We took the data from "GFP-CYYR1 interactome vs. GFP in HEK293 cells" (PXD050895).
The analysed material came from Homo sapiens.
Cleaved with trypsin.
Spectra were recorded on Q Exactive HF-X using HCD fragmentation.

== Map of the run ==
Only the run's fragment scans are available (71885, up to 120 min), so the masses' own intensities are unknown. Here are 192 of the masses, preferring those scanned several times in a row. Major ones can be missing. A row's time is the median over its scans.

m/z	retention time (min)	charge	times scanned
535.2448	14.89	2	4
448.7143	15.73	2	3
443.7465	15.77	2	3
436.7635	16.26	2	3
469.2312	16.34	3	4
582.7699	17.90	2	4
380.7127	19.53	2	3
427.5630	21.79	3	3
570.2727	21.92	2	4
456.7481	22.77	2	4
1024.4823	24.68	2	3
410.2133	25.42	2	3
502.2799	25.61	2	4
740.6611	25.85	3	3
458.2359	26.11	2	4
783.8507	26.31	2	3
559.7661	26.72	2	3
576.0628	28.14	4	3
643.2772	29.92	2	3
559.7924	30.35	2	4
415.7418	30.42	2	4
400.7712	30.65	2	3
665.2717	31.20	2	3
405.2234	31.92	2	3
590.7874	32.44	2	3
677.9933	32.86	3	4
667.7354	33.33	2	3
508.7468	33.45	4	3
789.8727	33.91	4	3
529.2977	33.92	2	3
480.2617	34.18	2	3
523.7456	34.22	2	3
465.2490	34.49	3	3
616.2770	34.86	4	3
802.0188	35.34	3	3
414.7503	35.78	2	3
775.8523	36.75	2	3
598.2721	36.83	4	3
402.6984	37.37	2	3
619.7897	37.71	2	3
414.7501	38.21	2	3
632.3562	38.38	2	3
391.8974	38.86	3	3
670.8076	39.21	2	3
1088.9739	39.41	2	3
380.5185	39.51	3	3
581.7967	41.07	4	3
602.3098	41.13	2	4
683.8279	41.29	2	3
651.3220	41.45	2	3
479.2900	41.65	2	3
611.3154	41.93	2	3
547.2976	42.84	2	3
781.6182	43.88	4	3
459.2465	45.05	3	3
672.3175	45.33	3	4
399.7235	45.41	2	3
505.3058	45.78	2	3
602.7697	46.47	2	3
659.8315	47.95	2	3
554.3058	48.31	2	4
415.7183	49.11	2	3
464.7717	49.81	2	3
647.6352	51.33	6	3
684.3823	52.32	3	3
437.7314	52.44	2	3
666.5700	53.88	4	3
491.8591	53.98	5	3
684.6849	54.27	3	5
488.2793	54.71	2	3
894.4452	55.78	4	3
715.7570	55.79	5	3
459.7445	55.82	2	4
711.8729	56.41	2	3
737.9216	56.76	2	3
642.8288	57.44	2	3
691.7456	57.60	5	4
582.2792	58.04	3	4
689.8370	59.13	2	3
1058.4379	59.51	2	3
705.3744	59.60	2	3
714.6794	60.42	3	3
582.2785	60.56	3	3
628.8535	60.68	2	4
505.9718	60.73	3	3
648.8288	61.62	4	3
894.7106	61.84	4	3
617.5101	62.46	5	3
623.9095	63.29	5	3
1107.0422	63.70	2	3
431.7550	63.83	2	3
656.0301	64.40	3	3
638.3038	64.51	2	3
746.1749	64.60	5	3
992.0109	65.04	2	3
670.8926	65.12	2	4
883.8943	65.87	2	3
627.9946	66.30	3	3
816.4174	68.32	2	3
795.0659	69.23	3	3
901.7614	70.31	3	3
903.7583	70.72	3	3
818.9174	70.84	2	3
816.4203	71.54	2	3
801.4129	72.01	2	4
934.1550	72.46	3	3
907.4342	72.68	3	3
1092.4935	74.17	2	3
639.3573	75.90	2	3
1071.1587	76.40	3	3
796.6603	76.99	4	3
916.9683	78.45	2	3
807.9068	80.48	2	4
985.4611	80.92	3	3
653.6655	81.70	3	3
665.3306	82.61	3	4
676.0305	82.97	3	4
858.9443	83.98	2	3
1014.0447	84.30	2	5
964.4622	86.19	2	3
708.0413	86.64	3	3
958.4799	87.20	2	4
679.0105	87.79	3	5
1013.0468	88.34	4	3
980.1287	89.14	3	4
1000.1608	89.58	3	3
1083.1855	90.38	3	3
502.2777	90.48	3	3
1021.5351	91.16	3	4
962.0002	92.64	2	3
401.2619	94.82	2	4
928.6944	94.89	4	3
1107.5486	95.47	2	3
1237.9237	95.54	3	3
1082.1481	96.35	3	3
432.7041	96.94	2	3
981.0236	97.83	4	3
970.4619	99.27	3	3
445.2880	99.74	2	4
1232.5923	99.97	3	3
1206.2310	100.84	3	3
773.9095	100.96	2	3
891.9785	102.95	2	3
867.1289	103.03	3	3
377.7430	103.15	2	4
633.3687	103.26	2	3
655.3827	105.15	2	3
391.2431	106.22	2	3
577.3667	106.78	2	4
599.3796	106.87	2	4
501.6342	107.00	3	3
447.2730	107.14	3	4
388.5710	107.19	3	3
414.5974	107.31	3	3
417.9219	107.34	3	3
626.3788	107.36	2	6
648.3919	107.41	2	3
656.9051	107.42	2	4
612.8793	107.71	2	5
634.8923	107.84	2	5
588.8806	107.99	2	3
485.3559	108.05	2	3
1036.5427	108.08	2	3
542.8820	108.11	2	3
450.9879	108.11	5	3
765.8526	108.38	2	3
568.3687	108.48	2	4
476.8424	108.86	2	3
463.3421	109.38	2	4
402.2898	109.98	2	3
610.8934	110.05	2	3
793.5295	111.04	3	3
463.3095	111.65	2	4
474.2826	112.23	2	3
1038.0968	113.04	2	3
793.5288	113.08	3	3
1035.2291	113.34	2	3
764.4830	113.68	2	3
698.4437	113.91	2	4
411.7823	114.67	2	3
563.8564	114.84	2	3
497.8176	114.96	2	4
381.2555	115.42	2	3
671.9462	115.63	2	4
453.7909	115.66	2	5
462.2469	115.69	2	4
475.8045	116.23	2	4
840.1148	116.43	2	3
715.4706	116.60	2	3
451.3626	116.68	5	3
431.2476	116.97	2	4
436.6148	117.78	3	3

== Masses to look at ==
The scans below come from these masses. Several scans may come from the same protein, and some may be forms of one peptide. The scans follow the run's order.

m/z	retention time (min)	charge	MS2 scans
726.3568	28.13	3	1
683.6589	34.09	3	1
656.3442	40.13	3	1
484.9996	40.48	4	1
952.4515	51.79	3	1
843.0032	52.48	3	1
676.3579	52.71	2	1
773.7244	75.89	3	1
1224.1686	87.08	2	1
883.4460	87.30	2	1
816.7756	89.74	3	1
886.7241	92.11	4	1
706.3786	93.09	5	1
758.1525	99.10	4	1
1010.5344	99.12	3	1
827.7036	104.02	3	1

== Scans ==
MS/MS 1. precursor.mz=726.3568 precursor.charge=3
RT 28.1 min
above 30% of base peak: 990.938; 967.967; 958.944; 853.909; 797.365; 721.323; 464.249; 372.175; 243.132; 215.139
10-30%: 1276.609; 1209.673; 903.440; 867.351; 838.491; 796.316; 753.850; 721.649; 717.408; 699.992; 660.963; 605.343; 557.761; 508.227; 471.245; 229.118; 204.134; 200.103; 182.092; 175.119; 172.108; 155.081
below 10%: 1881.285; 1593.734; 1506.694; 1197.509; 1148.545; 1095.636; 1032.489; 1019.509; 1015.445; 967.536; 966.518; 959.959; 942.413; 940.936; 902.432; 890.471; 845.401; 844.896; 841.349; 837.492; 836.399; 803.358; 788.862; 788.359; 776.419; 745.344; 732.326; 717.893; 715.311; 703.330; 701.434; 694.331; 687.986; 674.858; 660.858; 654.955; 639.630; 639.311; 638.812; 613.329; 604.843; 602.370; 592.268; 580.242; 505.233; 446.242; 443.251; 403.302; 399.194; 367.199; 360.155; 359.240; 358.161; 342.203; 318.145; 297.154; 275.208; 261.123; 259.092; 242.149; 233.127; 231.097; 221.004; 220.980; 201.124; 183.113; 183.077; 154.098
Matched peaks:
- y2, 275.208
- y3, 403.302
- y7, 776.419
- y8, 890.471
- y9, 1019.509
- y10, 1148.545
- y12, 1276.609
- y12^2+, 638.812
- y13^2+, 703.330
- y14, 1506.694
- y14^2+, 753.850
- y15, 1593.734
- y15^2+, 797.365
- y16^2+, 853.909
- y17^2+, 903.440
- y18^2+, 967.967
- y19^2+, 1032.489
- b2, 243.132
- b3, 372.175
- b4, 471.245
- y13-H2O^2+, 694.331
- y14-NH3^2+, 745.344
- y15-H2O^2+, 788.359
- y15-NH3^2+, 788.862
- y16-H2O^2+, 844.896
- y16-NH3^2+, 845.401
- a2, 215.139
- a4, 443.251
- int(EVL), 342.203
- int(EEV), 358.161
- y12^2+ M+1, 639.311
Ranking: {"LEEVLSTEGAEENGNSDKKK": "near certain, 99%"}

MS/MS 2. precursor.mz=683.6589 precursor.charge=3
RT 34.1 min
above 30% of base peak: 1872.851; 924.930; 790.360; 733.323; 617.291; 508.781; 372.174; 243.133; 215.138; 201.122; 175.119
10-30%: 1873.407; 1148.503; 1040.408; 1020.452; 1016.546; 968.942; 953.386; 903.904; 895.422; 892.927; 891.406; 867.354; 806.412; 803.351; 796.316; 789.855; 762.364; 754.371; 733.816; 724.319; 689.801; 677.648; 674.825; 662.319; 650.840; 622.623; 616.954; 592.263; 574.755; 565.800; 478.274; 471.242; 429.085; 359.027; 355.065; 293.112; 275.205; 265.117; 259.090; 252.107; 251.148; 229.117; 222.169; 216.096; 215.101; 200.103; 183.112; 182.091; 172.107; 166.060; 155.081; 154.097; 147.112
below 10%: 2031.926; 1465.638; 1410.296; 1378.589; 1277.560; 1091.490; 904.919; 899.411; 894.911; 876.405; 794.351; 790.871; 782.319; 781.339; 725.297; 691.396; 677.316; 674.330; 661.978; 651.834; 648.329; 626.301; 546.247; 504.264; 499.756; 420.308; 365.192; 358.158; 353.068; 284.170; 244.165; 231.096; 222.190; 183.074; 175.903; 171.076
Against scan 1, the neutral mass is about 128.09 Da lighter. Recurring here: scan 1's b2, b3, b4 and y2. Moved by the same mass: that scan's y7 to 648.329 (y6 here), y8 to 762.364 (y7 here), y9 to 891.406 (y8 here), y10 to 1020.452 (y9 here), y12 to 1148.503 (y11 here).
Matched peaks:
- y1, 147.112
- y2, 275.205
- y6, 648.329
- y7, 762.364
- y8, 891.406
- y9, 1020.452
- y10, 1091.490
- y10^2+, 546.247
- y11, 1148.503
- y11^2+, 574.755
- y12, 1277.560
- y13, 1378.589
- y13^2+, 689.801
- y14, 1465.638
- y14^2+, 733.323
- y15^2+, 789.855
- y17^2+, 903.904
- b2, 243.133
- b3, 372.174
- b4, 471.242
- y14-H2O^2+, 724.319
- y15-NH3^2+, 781.339
- y17-H2O^2+, 894.911
- y17-NH3^2+, 895.422
- a2, 215.138
- parent-H2O^3+, 677.648
- int(EEV), 358.158
- y15^2+ M+1, 790.360
Ranking: {"LEEVLSTEGAEENGNSDKK": "near certain, 99%"}

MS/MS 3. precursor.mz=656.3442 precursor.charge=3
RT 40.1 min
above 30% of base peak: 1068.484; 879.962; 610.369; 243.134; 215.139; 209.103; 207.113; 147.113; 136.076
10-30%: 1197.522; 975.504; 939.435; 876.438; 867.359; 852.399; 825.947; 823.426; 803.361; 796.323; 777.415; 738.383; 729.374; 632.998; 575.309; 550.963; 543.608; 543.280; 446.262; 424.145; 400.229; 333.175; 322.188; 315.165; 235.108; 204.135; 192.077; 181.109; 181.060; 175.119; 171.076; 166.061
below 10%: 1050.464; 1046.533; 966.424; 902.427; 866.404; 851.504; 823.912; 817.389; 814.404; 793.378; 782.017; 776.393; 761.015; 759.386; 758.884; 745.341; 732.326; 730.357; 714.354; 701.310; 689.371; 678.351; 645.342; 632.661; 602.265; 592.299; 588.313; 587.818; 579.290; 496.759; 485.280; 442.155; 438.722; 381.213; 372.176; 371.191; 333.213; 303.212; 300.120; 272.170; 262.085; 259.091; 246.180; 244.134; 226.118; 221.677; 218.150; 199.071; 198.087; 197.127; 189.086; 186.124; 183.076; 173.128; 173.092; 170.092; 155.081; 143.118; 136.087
Matched peaks:
- y1, 147.113
- y2, 246.180
- y3, 333.213
- y6, 729.374
- y7, 876.438
- y7^2+, 438.722
- y8, 975.504
- y9, 1046.533
- y10^2+, 587.818
- y11^2+, 645.342
- y14^2+, 823.426
- y15^2+, 879.962
- y16^3+, 632.661
- b2, 209.103
- b3, 322.188
- b4^2+, 226.118
- b5, 579.290
- b6, 678.351
- b7, 793.378
- b9^2+, 496.759
- y14-H2O^2+, 814.404
- a2, 181.109
- int(DKA), 315.165
- int(LEQ), 371.191
- y16^3+ M+1, 632.998
Ranking: {"AHLEQVDKAVFHMQSVK": "near certain, 99%"}
Probable second peptide in the scan: EADGSLQPLPQR (2+, m/z 655.84): y1 175.119, y3 400.229, y5 610.369, b7 701.310, y7 851.504

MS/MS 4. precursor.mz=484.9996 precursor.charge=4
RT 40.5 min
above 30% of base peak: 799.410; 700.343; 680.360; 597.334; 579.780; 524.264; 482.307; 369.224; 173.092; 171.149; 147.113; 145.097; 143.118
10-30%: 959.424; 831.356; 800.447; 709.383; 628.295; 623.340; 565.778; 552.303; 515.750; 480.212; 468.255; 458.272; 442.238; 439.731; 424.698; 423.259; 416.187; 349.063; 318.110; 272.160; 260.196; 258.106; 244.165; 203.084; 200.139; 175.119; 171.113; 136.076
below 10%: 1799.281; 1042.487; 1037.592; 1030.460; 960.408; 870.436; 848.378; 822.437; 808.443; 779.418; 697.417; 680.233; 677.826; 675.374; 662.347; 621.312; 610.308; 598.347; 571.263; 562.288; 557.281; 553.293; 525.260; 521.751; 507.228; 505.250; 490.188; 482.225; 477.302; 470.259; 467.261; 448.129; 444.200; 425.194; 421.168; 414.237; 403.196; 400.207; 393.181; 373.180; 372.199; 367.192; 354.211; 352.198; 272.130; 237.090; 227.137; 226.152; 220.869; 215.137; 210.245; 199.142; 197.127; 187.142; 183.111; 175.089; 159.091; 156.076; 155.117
Matched peaks:
- y1, 147.113
- y2, 260.196
- y3, 423.259
- y4, 552.303
- y5, 623.340
- y6, 680.360
- y7, 779.418
- b2, 200.139
- b4, 354.211
- b9^2+, 515.750
- b10^2+, 579.780
- y6-H2O, 662.347
- b2-NH3, 183.111
- b10-NH3^2+, 571.263
- immonium Y, 136.076
Ranking: {"KAPGFEREDQVGAEYLK": "near certain, 99%"}

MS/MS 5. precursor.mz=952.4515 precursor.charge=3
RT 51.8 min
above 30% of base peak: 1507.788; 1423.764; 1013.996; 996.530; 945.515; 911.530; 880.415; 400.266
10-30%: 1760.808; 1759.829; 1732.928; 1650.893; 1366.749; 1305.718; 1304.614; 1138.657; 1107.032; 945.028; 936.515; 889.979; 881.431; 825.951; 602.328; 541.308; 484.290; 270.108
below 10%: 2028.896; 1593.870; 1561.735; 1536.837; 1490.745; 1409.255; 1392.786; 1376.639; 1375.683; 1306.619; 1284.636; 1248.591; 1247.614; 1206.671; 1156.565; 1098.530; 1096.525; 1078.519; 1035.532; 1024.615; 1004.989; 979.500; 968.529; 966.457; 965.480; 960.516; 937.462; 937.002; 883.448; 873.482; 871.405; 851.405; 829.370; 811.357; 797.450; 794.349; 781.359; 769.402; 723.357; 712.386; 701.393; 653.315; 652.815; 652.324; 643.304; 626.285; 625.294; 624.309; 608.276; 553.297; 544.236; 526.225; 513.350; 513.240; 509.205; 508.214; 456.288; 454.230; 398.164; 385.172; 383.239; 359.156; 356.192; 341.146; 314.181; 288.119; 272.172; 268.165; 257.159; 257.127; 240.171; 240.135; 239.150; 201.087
Matched peaks:
- y2, 272.172
- y4, 513.350
- y8, 873.482
- y9, 960.516
- y12, 1247.614
- y12^2+, 624.309
- y13, 1304.614
- y13^2+, 652.815
- y14, 1375.683
- y16, 1561.735
- y16^2+, 781.359
- y18, 1759.829
- y18^2+, 880.415
- y20^2+, 965.480
- y21^2+, 1013.996
- y22^2+, 1078.519
- y23^2+, 1107.032
- y24^2+, 1156.565
- y27^2+, 1284.636
- b3, 288.119
- b4, 359.156
- b6, 544.236
- b7, 643.304
- b9, 829.370
- b12, 1096.525
- y18-H2O^2+, 871.405
- y21-H2O^2+, 1004.989
- y23-NH3^2+, 1098.530
- b3-H2O, 270.108
- b4-H2O, 341.146
- b5-H2O, 398.164
- b6-H2O, 526.225
- b7-H2O, 625.294
- b7-NH3, 626.285
- b9-H2O, 811.357
- int(AGQ), 257.127
- int(PGI), 268.165
- int(AGQV), 356.192
- int(PTGE), 385.172
- y13^2+ M+1, 653.315
Ranking: {"GTEAGQVGEPGIPTGEAGPSCSSASDKLPR": "near certain, 98%"}

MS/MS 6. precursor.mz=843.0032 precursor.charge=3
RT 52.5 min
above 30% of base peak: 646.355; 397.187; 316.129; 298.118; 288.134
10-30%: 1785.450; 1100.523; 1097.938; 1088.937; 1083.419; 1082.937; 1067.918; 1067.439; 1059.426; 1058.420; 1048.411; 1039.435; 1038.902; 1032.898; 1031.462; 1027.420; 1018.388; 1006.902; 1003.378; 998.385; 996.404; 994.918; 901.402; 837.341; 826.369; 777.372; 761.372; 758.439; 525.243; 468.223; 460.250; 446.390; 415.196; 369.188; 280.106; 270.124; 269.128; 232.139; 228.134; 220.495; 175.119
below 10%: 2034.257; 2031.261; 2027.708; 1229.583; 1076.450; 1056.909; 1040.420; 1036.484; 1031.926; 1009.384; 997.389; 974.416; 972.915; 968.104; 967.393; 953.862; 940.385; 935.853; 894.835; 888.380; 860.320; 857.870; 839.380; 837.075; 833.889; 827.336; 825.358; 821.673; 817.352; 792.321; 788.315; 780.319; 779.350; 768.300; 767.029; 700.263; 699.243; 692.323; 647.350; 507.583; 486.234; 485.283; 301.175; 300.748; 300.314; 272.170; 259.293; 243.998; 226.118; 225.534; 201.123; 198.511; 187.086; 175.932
Matched peaks: none made
Ranking: not identified

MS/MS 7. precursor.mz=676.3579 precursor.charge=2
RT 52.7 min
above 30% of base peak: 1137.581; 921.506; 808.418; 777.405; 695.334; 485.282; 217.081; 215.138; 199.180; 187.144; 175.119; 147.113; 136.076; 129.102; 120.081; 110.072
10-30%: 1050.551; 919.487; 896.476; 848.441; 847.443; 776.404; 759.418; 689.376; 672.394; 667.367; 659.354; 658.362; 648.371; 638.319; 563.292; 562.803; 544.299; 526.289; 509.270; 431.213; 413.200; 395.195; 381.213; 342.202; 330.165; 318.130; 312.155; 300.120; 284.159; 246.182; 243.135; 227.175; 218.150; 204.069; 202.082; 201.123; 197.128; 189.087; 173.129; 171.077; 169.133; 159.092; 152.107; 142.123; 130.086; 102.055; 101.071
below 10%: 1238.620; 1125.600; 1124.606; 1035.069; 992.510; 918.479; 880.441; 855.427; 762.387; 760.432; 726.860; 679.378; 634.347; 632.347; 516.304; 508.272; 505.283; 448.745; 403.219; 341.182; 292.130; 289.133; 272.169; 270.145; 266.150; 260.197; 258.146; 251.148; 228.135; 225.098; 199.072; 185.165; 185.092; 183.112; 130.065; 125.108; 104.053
Matched peaks:
- y1, 147.113
- y2, 218.150
- y3, 381.213
- y5, 509.270
- y6, 638.319
- y7, 695.334
- y8, 808.418
- y9, 921.506
- y10, 1050.551
- y11, 1137.581
- y12, 1238.620
- b2, 215.138
- b4, 431.213
- b5, 544.299
- y1-H2O, 129.102
- y1-NH3, 130.086
- y2-NH3, 201.123
- b2-H2O, 197.128
- b3-H2O, 284.159
- b4-H2O, 413.200
- b5-H2O, 526.289
- a2, 187.144
- a4, 403.219
- a5, 516.304
- int(GAY), 292.130
- int(TSE-H2O), 300.120
- int(SEL-H2O), 312.155
- int(TSE), 318.130
- int(SEL), 330.165
- immonium E, 102.055
- immonium Y, 136.076
Ranking: {"LTSELLGEGAYAK": "near certain, 99%"}

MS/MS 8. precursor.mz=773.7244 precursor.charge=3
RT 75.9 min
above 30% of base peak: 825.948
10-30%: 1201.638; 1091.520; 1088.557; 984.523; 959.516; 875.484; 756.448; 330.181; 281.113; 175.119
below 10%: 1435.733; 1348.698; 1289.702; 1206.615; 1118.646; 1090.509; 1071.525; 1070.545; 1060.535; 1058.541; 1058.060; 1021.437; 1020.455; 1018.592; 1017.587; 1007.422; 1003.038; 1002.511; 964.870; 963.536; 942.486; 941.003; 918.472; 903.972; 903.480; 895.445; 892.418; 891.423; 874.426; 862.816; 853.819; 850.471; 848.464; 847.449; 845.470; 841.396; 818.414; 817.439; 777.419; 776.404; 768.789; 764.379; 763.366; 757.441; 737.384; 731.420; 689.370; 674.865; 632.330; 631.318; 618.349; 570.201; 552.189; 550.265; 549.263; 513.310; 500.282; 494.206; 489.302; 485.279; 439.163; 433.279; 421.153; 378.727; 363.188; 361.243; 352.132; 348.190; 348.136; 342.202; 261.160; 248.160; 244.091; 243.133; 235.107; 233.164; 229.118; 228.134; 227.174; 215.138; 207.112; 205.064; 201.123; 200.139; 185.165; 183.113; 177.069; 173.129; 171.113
Matched peaks:
- y1, 175.119
- y4, 513.310
- y6, 756.448
- y6^2+, 378.727
- y13^2+, 777.419
- y14^2+, 825.948
- y15^2+, 875.484
- y16^2+, 941.003
- y17^2+, 984.523
- y18^2+, 1058.060
- b2, 205.064
- b3, 352.132
- b4, 439.163
- b5, 570.201
- y14-NH3^2+, 817.439
- b4-H2O, 421.153
- b5-H2O, 552.189
- a2, 177.069
Ranking: {"TCFSMVPALQQELDSRPQLR": "very likely, 90%"}

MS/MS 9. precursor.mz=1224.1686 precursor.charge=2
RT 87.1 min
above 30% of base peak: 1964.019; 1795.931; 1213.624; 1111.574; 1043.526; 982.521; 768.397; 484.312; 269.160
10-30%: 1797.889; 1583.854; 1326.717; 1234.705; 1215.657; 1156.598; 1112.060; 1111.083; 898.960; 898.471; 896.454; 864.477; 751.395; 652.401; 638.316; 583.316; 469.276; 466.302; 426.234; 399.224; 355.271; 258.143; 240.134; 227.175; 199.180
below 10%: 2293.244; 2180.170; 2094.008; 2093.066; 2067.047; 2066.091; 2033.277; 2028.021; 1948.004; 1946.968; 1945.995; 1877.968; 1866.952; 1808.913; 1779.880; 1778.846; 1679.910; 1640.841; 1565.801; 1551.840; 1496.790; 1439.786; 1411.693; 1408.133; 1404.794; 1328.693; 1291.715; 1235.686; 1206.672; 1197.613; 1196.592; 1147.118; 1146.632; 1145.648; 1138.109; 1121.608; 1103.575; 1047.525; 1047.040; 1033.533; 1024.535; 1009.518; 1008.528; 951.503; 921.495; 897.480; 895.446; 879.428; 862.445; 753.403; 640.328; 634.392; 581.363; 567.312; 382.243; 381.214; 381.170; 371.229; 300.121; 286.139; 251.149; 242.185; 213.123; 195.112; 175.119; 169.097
Matched peaks:
- y2, 269.160
- y3, 382.243
- y4, 469.276
- y5, 583.316
- y7, 768.397
- y8, 896.454
- y9, 1043.526
- y10, 1156.598
- y11, 1213.624
- y12, 1326.717
- y13, 1439.786
- y15, 1583.854
- y17, 1795.931
- y17^2+, 898.471
- y18, 1866.952
- y19, 1964.019
- y19^2+, 982.521
- y20, 2093.066
- y20^2+, 1047.040
- y21^2+, 1111.083
- b2, 227.175
- b3, 355.271
- b4, 484.312
- b5, 581.363
- b6, 652.401
- b8, 864.477
- b9, 951.503
- b10, 1008.528
- b11, 1121.608
- b12, 1234.705
- b13, 1291.715
- b14, 1404.794
- b16, 1679.910
- b20, 2066.091
- b20^2+, 1033.533
- b22^2+, 1146.632
- y2-H2O, 251.149
- y8-NH3, 879.428
- y11-NH3, 1196.592
- y19-H2O, 1945.995
- y19-NH3, 1946.968
- b4-H2O, 466.302
- b6-H2O, 634.392
- b20-H2O^2+, 1024.535
- b22-NH3^2+, 1138.109
- a2, 199.180
- parent-NH3^2+, 1215.657
- int(PA), 169.097
- int(KE-H2O), 240.134
- int(IK), 242.185
- int(KE), 258.143
- int(IKE), 371.229
- int(KEPA), 426.234
Ranking: {"LIKEPAPDSGLLGLFQGQNSLLH": "near certain, 99%"}

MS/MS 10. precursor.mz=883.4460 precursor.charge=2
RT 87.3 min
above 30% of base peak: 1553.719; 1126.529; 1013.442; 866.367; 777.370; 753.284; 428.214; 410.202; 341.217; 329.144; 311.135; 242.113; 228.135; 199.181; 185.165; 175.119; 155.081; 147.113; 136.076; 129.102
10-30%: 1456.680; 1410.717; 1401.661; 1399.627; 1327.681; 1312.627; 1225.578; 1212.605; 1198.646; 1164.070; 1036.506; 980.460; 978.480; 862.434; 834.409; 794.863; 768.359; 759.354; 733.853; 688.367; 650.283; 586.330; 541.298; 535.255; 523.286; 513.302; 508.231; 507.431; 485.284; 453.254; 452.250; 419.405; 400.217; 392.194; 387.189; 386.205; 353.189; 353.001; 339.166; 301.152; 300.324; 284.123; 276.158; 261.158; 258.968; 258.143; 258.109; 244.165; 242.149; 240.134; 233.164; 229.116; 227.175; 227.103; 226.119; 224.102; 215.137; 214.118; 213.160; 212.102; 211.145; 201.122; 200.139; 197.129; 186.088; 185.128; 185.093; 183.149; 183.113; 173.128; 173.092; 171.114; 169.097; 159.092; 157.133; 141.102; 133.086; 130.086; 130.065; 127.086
Matched peaks:
- y1, 147.113
- y2, 276.158
- y4, 535.255
- y5, 650.283
- y6, 753.284
- y7, 866.367
- y8, 1013.442
- y9, 1126.529
- y11, 1312.627
- y13, 1456.680
- y14^2+, 777.370
- b2, 213.160
- b6, 541.298
- y1-H2O, 129.102
- y1-NH3, 130.086
- y2-H2O, 258.143
- y3-H2O, 386.205
- y3-NH3, 387.189
- y14-H2O^2+, 768.359
- b6-H2O, 523.286
- a2, 185.165
- a6, 513.302
- int(PGS-H2O), 224.102
- int(PGS), 242.113
- int(PGSS), 329.144
- int(PGSSV), 428.214
Ranking: {"VLPGSSVLFLCDMQEK": "near certain, 99%"}

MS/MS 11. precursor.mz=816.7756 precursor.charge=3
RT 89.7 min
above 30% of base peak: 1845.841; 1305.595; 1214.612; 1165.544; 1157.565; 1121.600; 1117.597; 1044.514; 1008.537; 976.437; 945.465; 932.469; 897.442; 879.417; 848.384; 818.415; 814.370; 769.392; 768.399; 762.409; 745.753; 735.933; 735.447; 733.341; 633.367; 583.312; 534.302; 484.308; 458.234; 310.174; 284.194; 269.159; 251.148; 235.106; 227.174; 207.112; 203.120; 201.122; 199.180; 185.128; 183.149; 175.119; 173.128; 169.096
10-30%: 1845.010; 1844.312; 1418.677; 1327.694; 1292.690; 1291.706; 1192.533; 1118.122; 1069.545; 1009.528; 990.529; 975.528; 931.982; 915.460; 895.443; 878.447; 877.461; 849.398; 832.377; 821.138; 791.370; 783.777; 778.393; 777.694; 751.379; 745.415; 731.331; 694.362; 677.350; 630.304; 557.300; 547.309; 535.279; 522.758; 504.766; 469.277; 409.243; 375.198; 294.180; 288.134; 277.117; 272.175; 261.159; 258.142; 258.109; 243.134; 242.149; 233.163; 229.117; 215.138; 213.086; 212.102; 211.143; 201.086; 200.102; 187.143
Compared with scan 9, the neutral mass is about 0.98 Da heavier. Shared peaks include scan 9's b4, b10, b11, b13, y2, y4, y5 and y7. Moved by the same mass: scan 9's y8 to 897.442, y9 to 1044.514, y11 to 1214.612, y12 to 1327.694.
Matched peaks:
- y2, 269.159
- y4, 469.277
- y5, 583.312
- y7, 768.399
- y8, 897.442
- y9, 1044.514
- y9^2+, 522.758
- y11, 1214.612
- y12, 1327.694
- b2, 227.174
- b4, 484.308
- b10, 1008.537
- b10^2+, 504.766
- b11, 1121.600
- b13, 1291.706
- b19^2+, 990.529
- y2-H2O, 251.148
- y6-NH3, 694.362
- y7-NH3, 751.379
- y8-H2O, 879.417
- a2, 199.180
- int(SGL), 258.142
- int(GLL), 284.194
Ranking: {"LIKEPAPDSGLLGLFQ(deam)GQNSLLH": "likely, 80%", "LIKEPAPDSGLLGLFQGQ(deam)NSLLH": "long shot, 15%"}

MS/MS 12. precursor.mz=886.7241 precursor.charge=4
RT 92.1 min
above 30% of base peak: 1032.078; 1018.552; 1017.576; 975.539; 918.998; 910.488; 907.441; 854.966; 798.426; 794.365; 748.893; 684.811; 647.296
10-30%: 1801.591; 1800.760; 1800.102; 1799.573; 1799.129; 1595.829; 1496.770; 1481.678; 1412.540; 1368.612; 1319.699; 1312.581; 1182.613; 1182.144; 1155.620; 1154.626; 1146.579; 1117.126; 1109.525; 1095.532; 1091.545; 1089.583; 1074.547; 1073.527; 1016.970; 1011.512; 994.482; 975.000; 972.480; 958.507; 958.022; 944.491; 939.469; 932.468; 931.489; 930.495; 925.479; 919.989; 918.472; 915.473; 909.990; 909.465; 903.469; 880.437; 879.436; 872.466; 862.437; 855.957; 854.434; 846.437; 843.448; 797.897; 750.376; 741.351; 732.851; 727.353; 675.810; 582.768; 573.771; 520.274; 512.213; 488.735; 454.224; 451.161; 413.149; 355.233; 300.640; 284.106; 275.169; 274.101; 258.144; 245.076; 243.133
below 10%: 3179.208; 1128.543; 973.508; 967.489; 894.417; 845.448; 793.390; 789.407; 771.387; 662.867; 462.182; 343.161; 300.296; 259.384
Matched peaks:
- y2, 275.169
- y8, 1017.576
- y9, 1154.626
- y11^2+, 662.867
- y13, 1496.770
- y13^2+, 748.893
- y14, 1595.829
- y14^2+, 798.426
- y15^2+, 854.966
- y16^2+, 918.998
- y17^2+, 975.539
- y18^2+, 1032.078
- y20^2+, 1117.126
- b6, 647.296
- b7, 794.365
- b8, 907.441
- b8^2+, 454.224
- b9, 994.482
- b10, 1095.532
- b13, 1368.612
- b13^2+, 684.811
- b14, 1481.678
- b14^2+, 741.351
- b15^2+, 797.897
- b16^2+, 854.434
- b17^2+, 918.472
- b18^2+, 975.000
- y2-NH3, 258.144
- y16-H2O^2+, 909.990
- y16-NH3^2+, 910.488
- b8-CH4SO, 843.448
- b9-H2O^2+, 488.735
- b11-H2O^2+, 582.768
- b13-H2O^2+, 675.810
- b14-NH3^2+, 732.851
- b17-H2O^2+, 909.465
- int(EI), 243.133
- int(SEG), 274.101
- int(VGDA), 343.161
- int(ILQ), 355.233
- y9 M+1, 1155.620
Ranking: {"M(ox)RQSGAFLSTSEGLILQLVGDAVHPQFKEIQK": "near certain, 99%"}

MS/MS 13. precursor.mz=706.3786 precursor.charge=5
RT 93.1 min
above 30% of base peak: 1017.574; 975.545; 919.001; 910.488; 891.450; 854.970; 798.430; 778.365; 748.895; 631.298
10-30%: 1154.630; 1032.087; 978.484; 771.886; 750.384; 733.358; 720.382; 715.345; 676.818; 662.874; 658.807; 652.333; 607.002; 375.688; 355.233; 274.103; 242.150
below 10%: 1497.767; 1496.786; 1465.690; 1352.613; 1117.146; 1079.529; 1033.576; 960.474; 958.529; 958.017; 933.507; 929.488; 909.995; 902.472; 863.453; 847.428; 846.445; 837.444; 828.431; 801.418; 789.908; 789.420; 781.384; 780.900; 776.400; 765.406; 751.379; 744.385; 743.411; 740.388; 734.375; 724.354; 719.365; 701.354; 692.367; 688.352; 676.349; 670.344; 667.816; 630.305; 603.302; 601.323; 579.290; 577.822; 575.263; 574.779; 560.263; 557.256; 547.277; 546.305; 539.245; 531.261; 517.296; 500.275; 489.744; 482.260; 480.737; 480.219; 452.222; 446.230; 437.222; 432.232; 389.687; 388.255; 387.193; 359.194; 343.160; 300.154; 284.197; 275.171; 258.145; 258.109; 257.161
Relative to scan 12, this peptide measures about 16.01 Da lighter. The peaks in common include that scan's y13, y13^2+, y14^2+, y15^2+, y16^2+, y17^2+, y18^2+ and y20^2+. Moved by the same mass, divided by the ion's charge: that scan's b6 to 631.298, b7 to 778.365, b8 to 891.450, b8^2+ to 446.230, b9 to 978.484.
Matched peaks:
- y2, 275.171
- y3, 388.255
- y4, 517.296
- y8, 1017.574
- y9, 1154.630
- y9^2+, 577.822
- y11^2+, 662.874
- y12^2+, 720.382
- y13, 1496.786
- y13^2+, 748.895
- y14^2+, 798.430
- y15^2+, 854.970
- y16^2+, 919.001
- y17^2+, 975.545
- y18^2+, 1032.087
- y20^2+, 1117.146
- b5, 560.263
- b6, 631.298
- b7, 778.365
- b7^2+, 389.687
- b8, 891.450
- b8^2+, 446.230
- b9, 978.484
- b9^2+, 489.744
- b10, 1079.529
- b13, 1352.613
- b13^2+, 676.818
- b14^2+, 733.358
- b15^2+, 789.908
- b16^2+, 846.445
- y2-H2O, 257.161
- y2-NH3, 258.145
- y4-NH3, 500.275
- y13-NH3^2+, 740.388
- y14-H2O^2+, 789.420
- y16-H2O^2+, 909.995
- b8-H2O^2+, 437.222
- b9-H2O, 960.474
- b9-H2O^2+, 480.737
- b10-H2O^2+, 531.261
- b11-H2O^2+, 574.779
- b13-H2O^2+, 667.816
- b14-H2O^2+, 724.354
- b15-H2O^2+, 780.900
- b15-NH3^2+, 781.384
- b16-H2O^2+, 837.444
- b18-H2O^2+, 958.017
- b28-NH3^2+, 1497.767
- a6, 603.302
- a8, 863.453
- int(LQ), 242.150
- int(SEG), 274.103
- int(GLI), 284.197
- int(EGL), 300.154
- int(VGDA), 343.160
- int(ILQ), 355.233
- int(PQFKEI), 743.411
Ranking: {"MRQSGAFLSTSEGLILQLVGDAVHPQFKEIQK": "near certain, 99%"}

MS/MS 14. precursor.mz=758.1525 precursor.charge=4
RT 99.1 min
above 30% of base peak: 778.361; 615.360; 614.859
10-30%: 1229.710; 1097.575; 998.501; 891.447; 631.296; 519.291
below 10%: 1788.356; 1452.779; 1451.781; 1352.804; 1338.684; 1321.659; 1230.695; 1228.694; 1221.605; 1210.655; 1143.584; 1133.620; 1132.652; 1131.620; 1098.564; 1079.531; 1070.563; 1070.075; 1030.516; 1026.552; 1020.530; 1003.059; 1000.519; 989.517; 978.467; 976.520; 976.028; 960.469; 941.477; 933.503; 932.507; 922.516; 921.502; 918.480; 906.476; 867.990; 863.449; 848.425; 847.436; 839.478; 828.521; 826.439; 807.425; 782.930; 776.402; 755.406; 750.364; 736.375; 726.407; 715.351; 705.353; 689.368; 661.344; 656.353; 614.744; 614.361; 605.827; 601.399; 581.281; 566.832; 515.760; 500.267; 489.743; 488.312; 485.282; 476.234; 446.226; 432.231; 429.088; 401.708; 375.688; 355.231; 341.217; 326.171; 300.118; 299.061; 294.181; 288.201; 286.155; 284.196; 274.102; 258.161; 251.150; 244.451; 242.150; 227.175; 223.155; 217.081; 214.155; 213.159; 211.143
Compared with scan 13, the neutral mass is about 498.28 Da lighter. Shared peaks include scan 13's b6, b7, b8, b8^2+, b9, b9^2+ and b10. Shifted by that mass, divided by the ion's charge: scan 13's y8 to 519.291 (y4 here), y9 to 656.353 (y5 here), y13 to 998.501 (y9 here), y15^2+ to 605.827 (y11^2+ here), y17^2+ to 726.407 (y13^2+ here).
Matched peaks:
- y2, 294.181
- y4, 519.291
- y5, 656.353
- y6, 755.406
- y7, 826.439
- y8, 941.477
- y9, 998.501
- y10, 1097.575
- y11, 1210.655
- y11^2+, 605.827
- y12, 1338.684
- y13, 1451.781
- y13^2+, 726.407
- y14^2+, 782.930
- y15^2+, 839.478
- y16^2+, 867.990
- y17^2+, 932.507
- y18^2+, 976.028
- y19^2+, 1026.552
- y20^2+, 1070.075
- b6, 631.296
- b7, 778.361
- b8, 891.447
- b8^2+, 446.226
- b9, 978.467
- b9^2+, 489.743
- b10, 1079.531
- y12-NH3, 1321.659
- y12-NH3^2+, 661.344
- b9-H2O, 960.469
- a7, 750.364
- a8, 863.449
- int(SEG), 274.102
- int(GLI), 284.196
- int(QLV), 341.217
- int(ILQ), 355.231
- y13 M+1, 1452.779
Ranking: {"MRQSGAFLSTSEGLILQLVGDAVHPQFK": "near certain, 99%"}

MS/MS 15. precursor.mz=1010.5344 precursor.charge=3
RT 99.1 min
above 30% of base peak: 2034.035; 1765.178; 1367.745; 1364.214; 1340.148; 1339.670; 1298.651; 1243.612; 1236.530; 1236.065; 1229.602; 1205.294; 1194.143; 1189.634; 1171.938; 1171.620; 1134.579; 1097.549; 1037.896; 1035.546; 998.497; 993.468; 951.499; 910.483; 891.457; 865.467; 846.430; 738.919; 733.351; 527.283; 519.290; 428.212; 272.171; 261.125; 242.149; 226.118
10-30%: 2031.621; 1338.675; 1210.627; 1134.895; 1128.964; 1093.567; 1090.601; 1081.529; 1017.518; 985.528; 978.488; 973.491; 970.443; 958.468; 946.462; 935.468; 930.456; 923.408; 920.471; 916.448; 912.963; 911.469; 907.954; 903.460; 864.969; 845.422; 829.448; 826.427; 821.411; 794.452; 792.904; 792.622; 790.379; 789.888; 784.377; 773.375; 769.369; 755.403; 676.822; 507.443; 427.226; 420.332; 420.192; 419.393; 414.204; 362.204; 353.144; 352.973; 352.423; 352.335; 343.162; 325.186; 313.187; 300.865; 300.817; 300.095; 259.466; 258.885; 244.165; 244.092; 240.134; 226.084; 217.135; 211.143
Same neutral mass as scan 14, at another charge and at about the same time. Recurring here: scan 14's b8, b9, y4, y6 and y9.
Matched peaks:
- y4, 519.290
- y6, 755.403
- y9, 998.497
- y10, 1097.549
- y11, 1210.627
- b8, 891.457
- b9, 978.488
- b13^2+, 676.822
- b14^2+, 733.351
- b15^2+, 789.888
- b16^2+, 846.430
- b17^2+, 910.483
- b21-H2O^2+, 1093.567
Ranking: {"MRQSGAFLSTSEGLILQLVGDAVHPQFK": "very likely, 90%"}

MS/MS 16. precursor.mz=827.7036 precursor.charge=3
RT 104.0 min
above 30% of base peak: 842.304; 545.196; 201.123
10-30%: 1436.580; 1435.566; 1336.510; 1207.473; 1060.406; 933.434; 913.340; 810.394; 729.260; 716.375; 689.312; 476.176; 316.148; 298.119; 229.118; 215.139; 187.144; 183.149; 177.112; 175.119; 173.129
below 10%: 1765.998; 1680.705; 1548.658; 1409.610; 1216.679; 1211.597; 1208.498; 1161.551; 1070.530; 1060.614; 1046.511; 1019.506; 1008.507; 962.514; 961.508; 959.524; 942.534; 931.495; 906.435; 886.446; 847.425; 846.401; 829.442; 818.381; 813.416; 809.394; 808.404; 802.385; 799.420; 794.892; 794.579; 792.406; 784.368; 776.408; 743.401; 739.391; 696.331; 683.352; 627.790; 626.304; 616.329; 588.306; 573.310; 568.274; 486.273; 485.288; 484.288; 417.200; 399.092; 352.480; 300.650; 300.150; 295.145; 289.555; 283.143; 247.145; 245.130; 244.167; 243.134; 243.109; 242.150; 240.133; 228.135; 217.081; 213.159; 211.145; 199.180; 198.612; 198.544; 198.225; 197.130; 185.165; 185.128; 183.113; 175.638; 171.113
Matched peaks: none made
Ranking: no reliable match

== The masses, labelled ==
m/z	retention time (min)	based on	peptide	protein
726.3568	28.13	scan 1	LEEVLSTEGAEENGNSDKKK	PPM1G
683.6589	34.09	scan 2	LEEVLSTEGAEENGNSDKK	PPM1G
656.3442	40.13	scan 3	AHLEQVDKAVFHMQSVK	UNK
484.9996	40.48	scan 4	KAPGFEREDQVGAEYLK	UNK
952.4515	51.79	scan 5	GTEAGQVGEPGIPTGEAGPSCSSASDKLPR	PPM1G
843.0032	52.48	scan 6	no label	-
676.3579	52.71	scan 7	LTSELLGEGAYAK	MKNK1
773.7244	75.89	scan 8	TCFSMVPALQQELDSRPQLR	ISOC2
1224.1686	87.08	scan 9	LIKEPAPDSGLLGLFQGQNSLLH	ISOC2
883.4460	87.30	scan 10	VLPGSSVLFLCDMQEK	ISOC2
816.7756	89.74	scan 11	LIKEPAPDSGLLGLFQ(deam)GQNSLLH (site uncertain)	ISOC2
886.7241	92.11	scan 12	M(ox)RQSGAFLSTSEGLILQLVGDAVHPQFKEIQK	ISOC2
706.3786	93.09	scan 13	MRQSGAFLSTSEGLILQLVGDAVHPQFKEIQK	ISOC2
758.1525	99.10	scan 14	MRQSGAFLSTSEGLILQLVGDAVHPQFK	ISOC2
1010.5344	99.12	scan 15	MRQSGAFLSTSEGLILQLVGDAVHPQFK	ISOC2
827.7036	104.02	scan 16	no label	-

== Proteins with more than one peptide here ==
- Scans 1, 2 and 5: 3 peptides of Protein phosphatase 1G (PPM1G, O15355). These scans cover residues 221-250 and 522-541 of its 546 residues.
- Scans 3 and 4: 2 peptides of RING finger protein unkempt homolog (UNK, Q9C0B0). These scans cover residues 414-430 and 752-768 of its 810 residues.
- Scans 8, 9, 10, 11, 12, 13, 14 and 15: 5 peptides of Isochorismatase domain-containing protein 2 (ISOC2, Q96AB3). These scans cover residues 11-26, 83-102 and 151-205 of its 205 residues.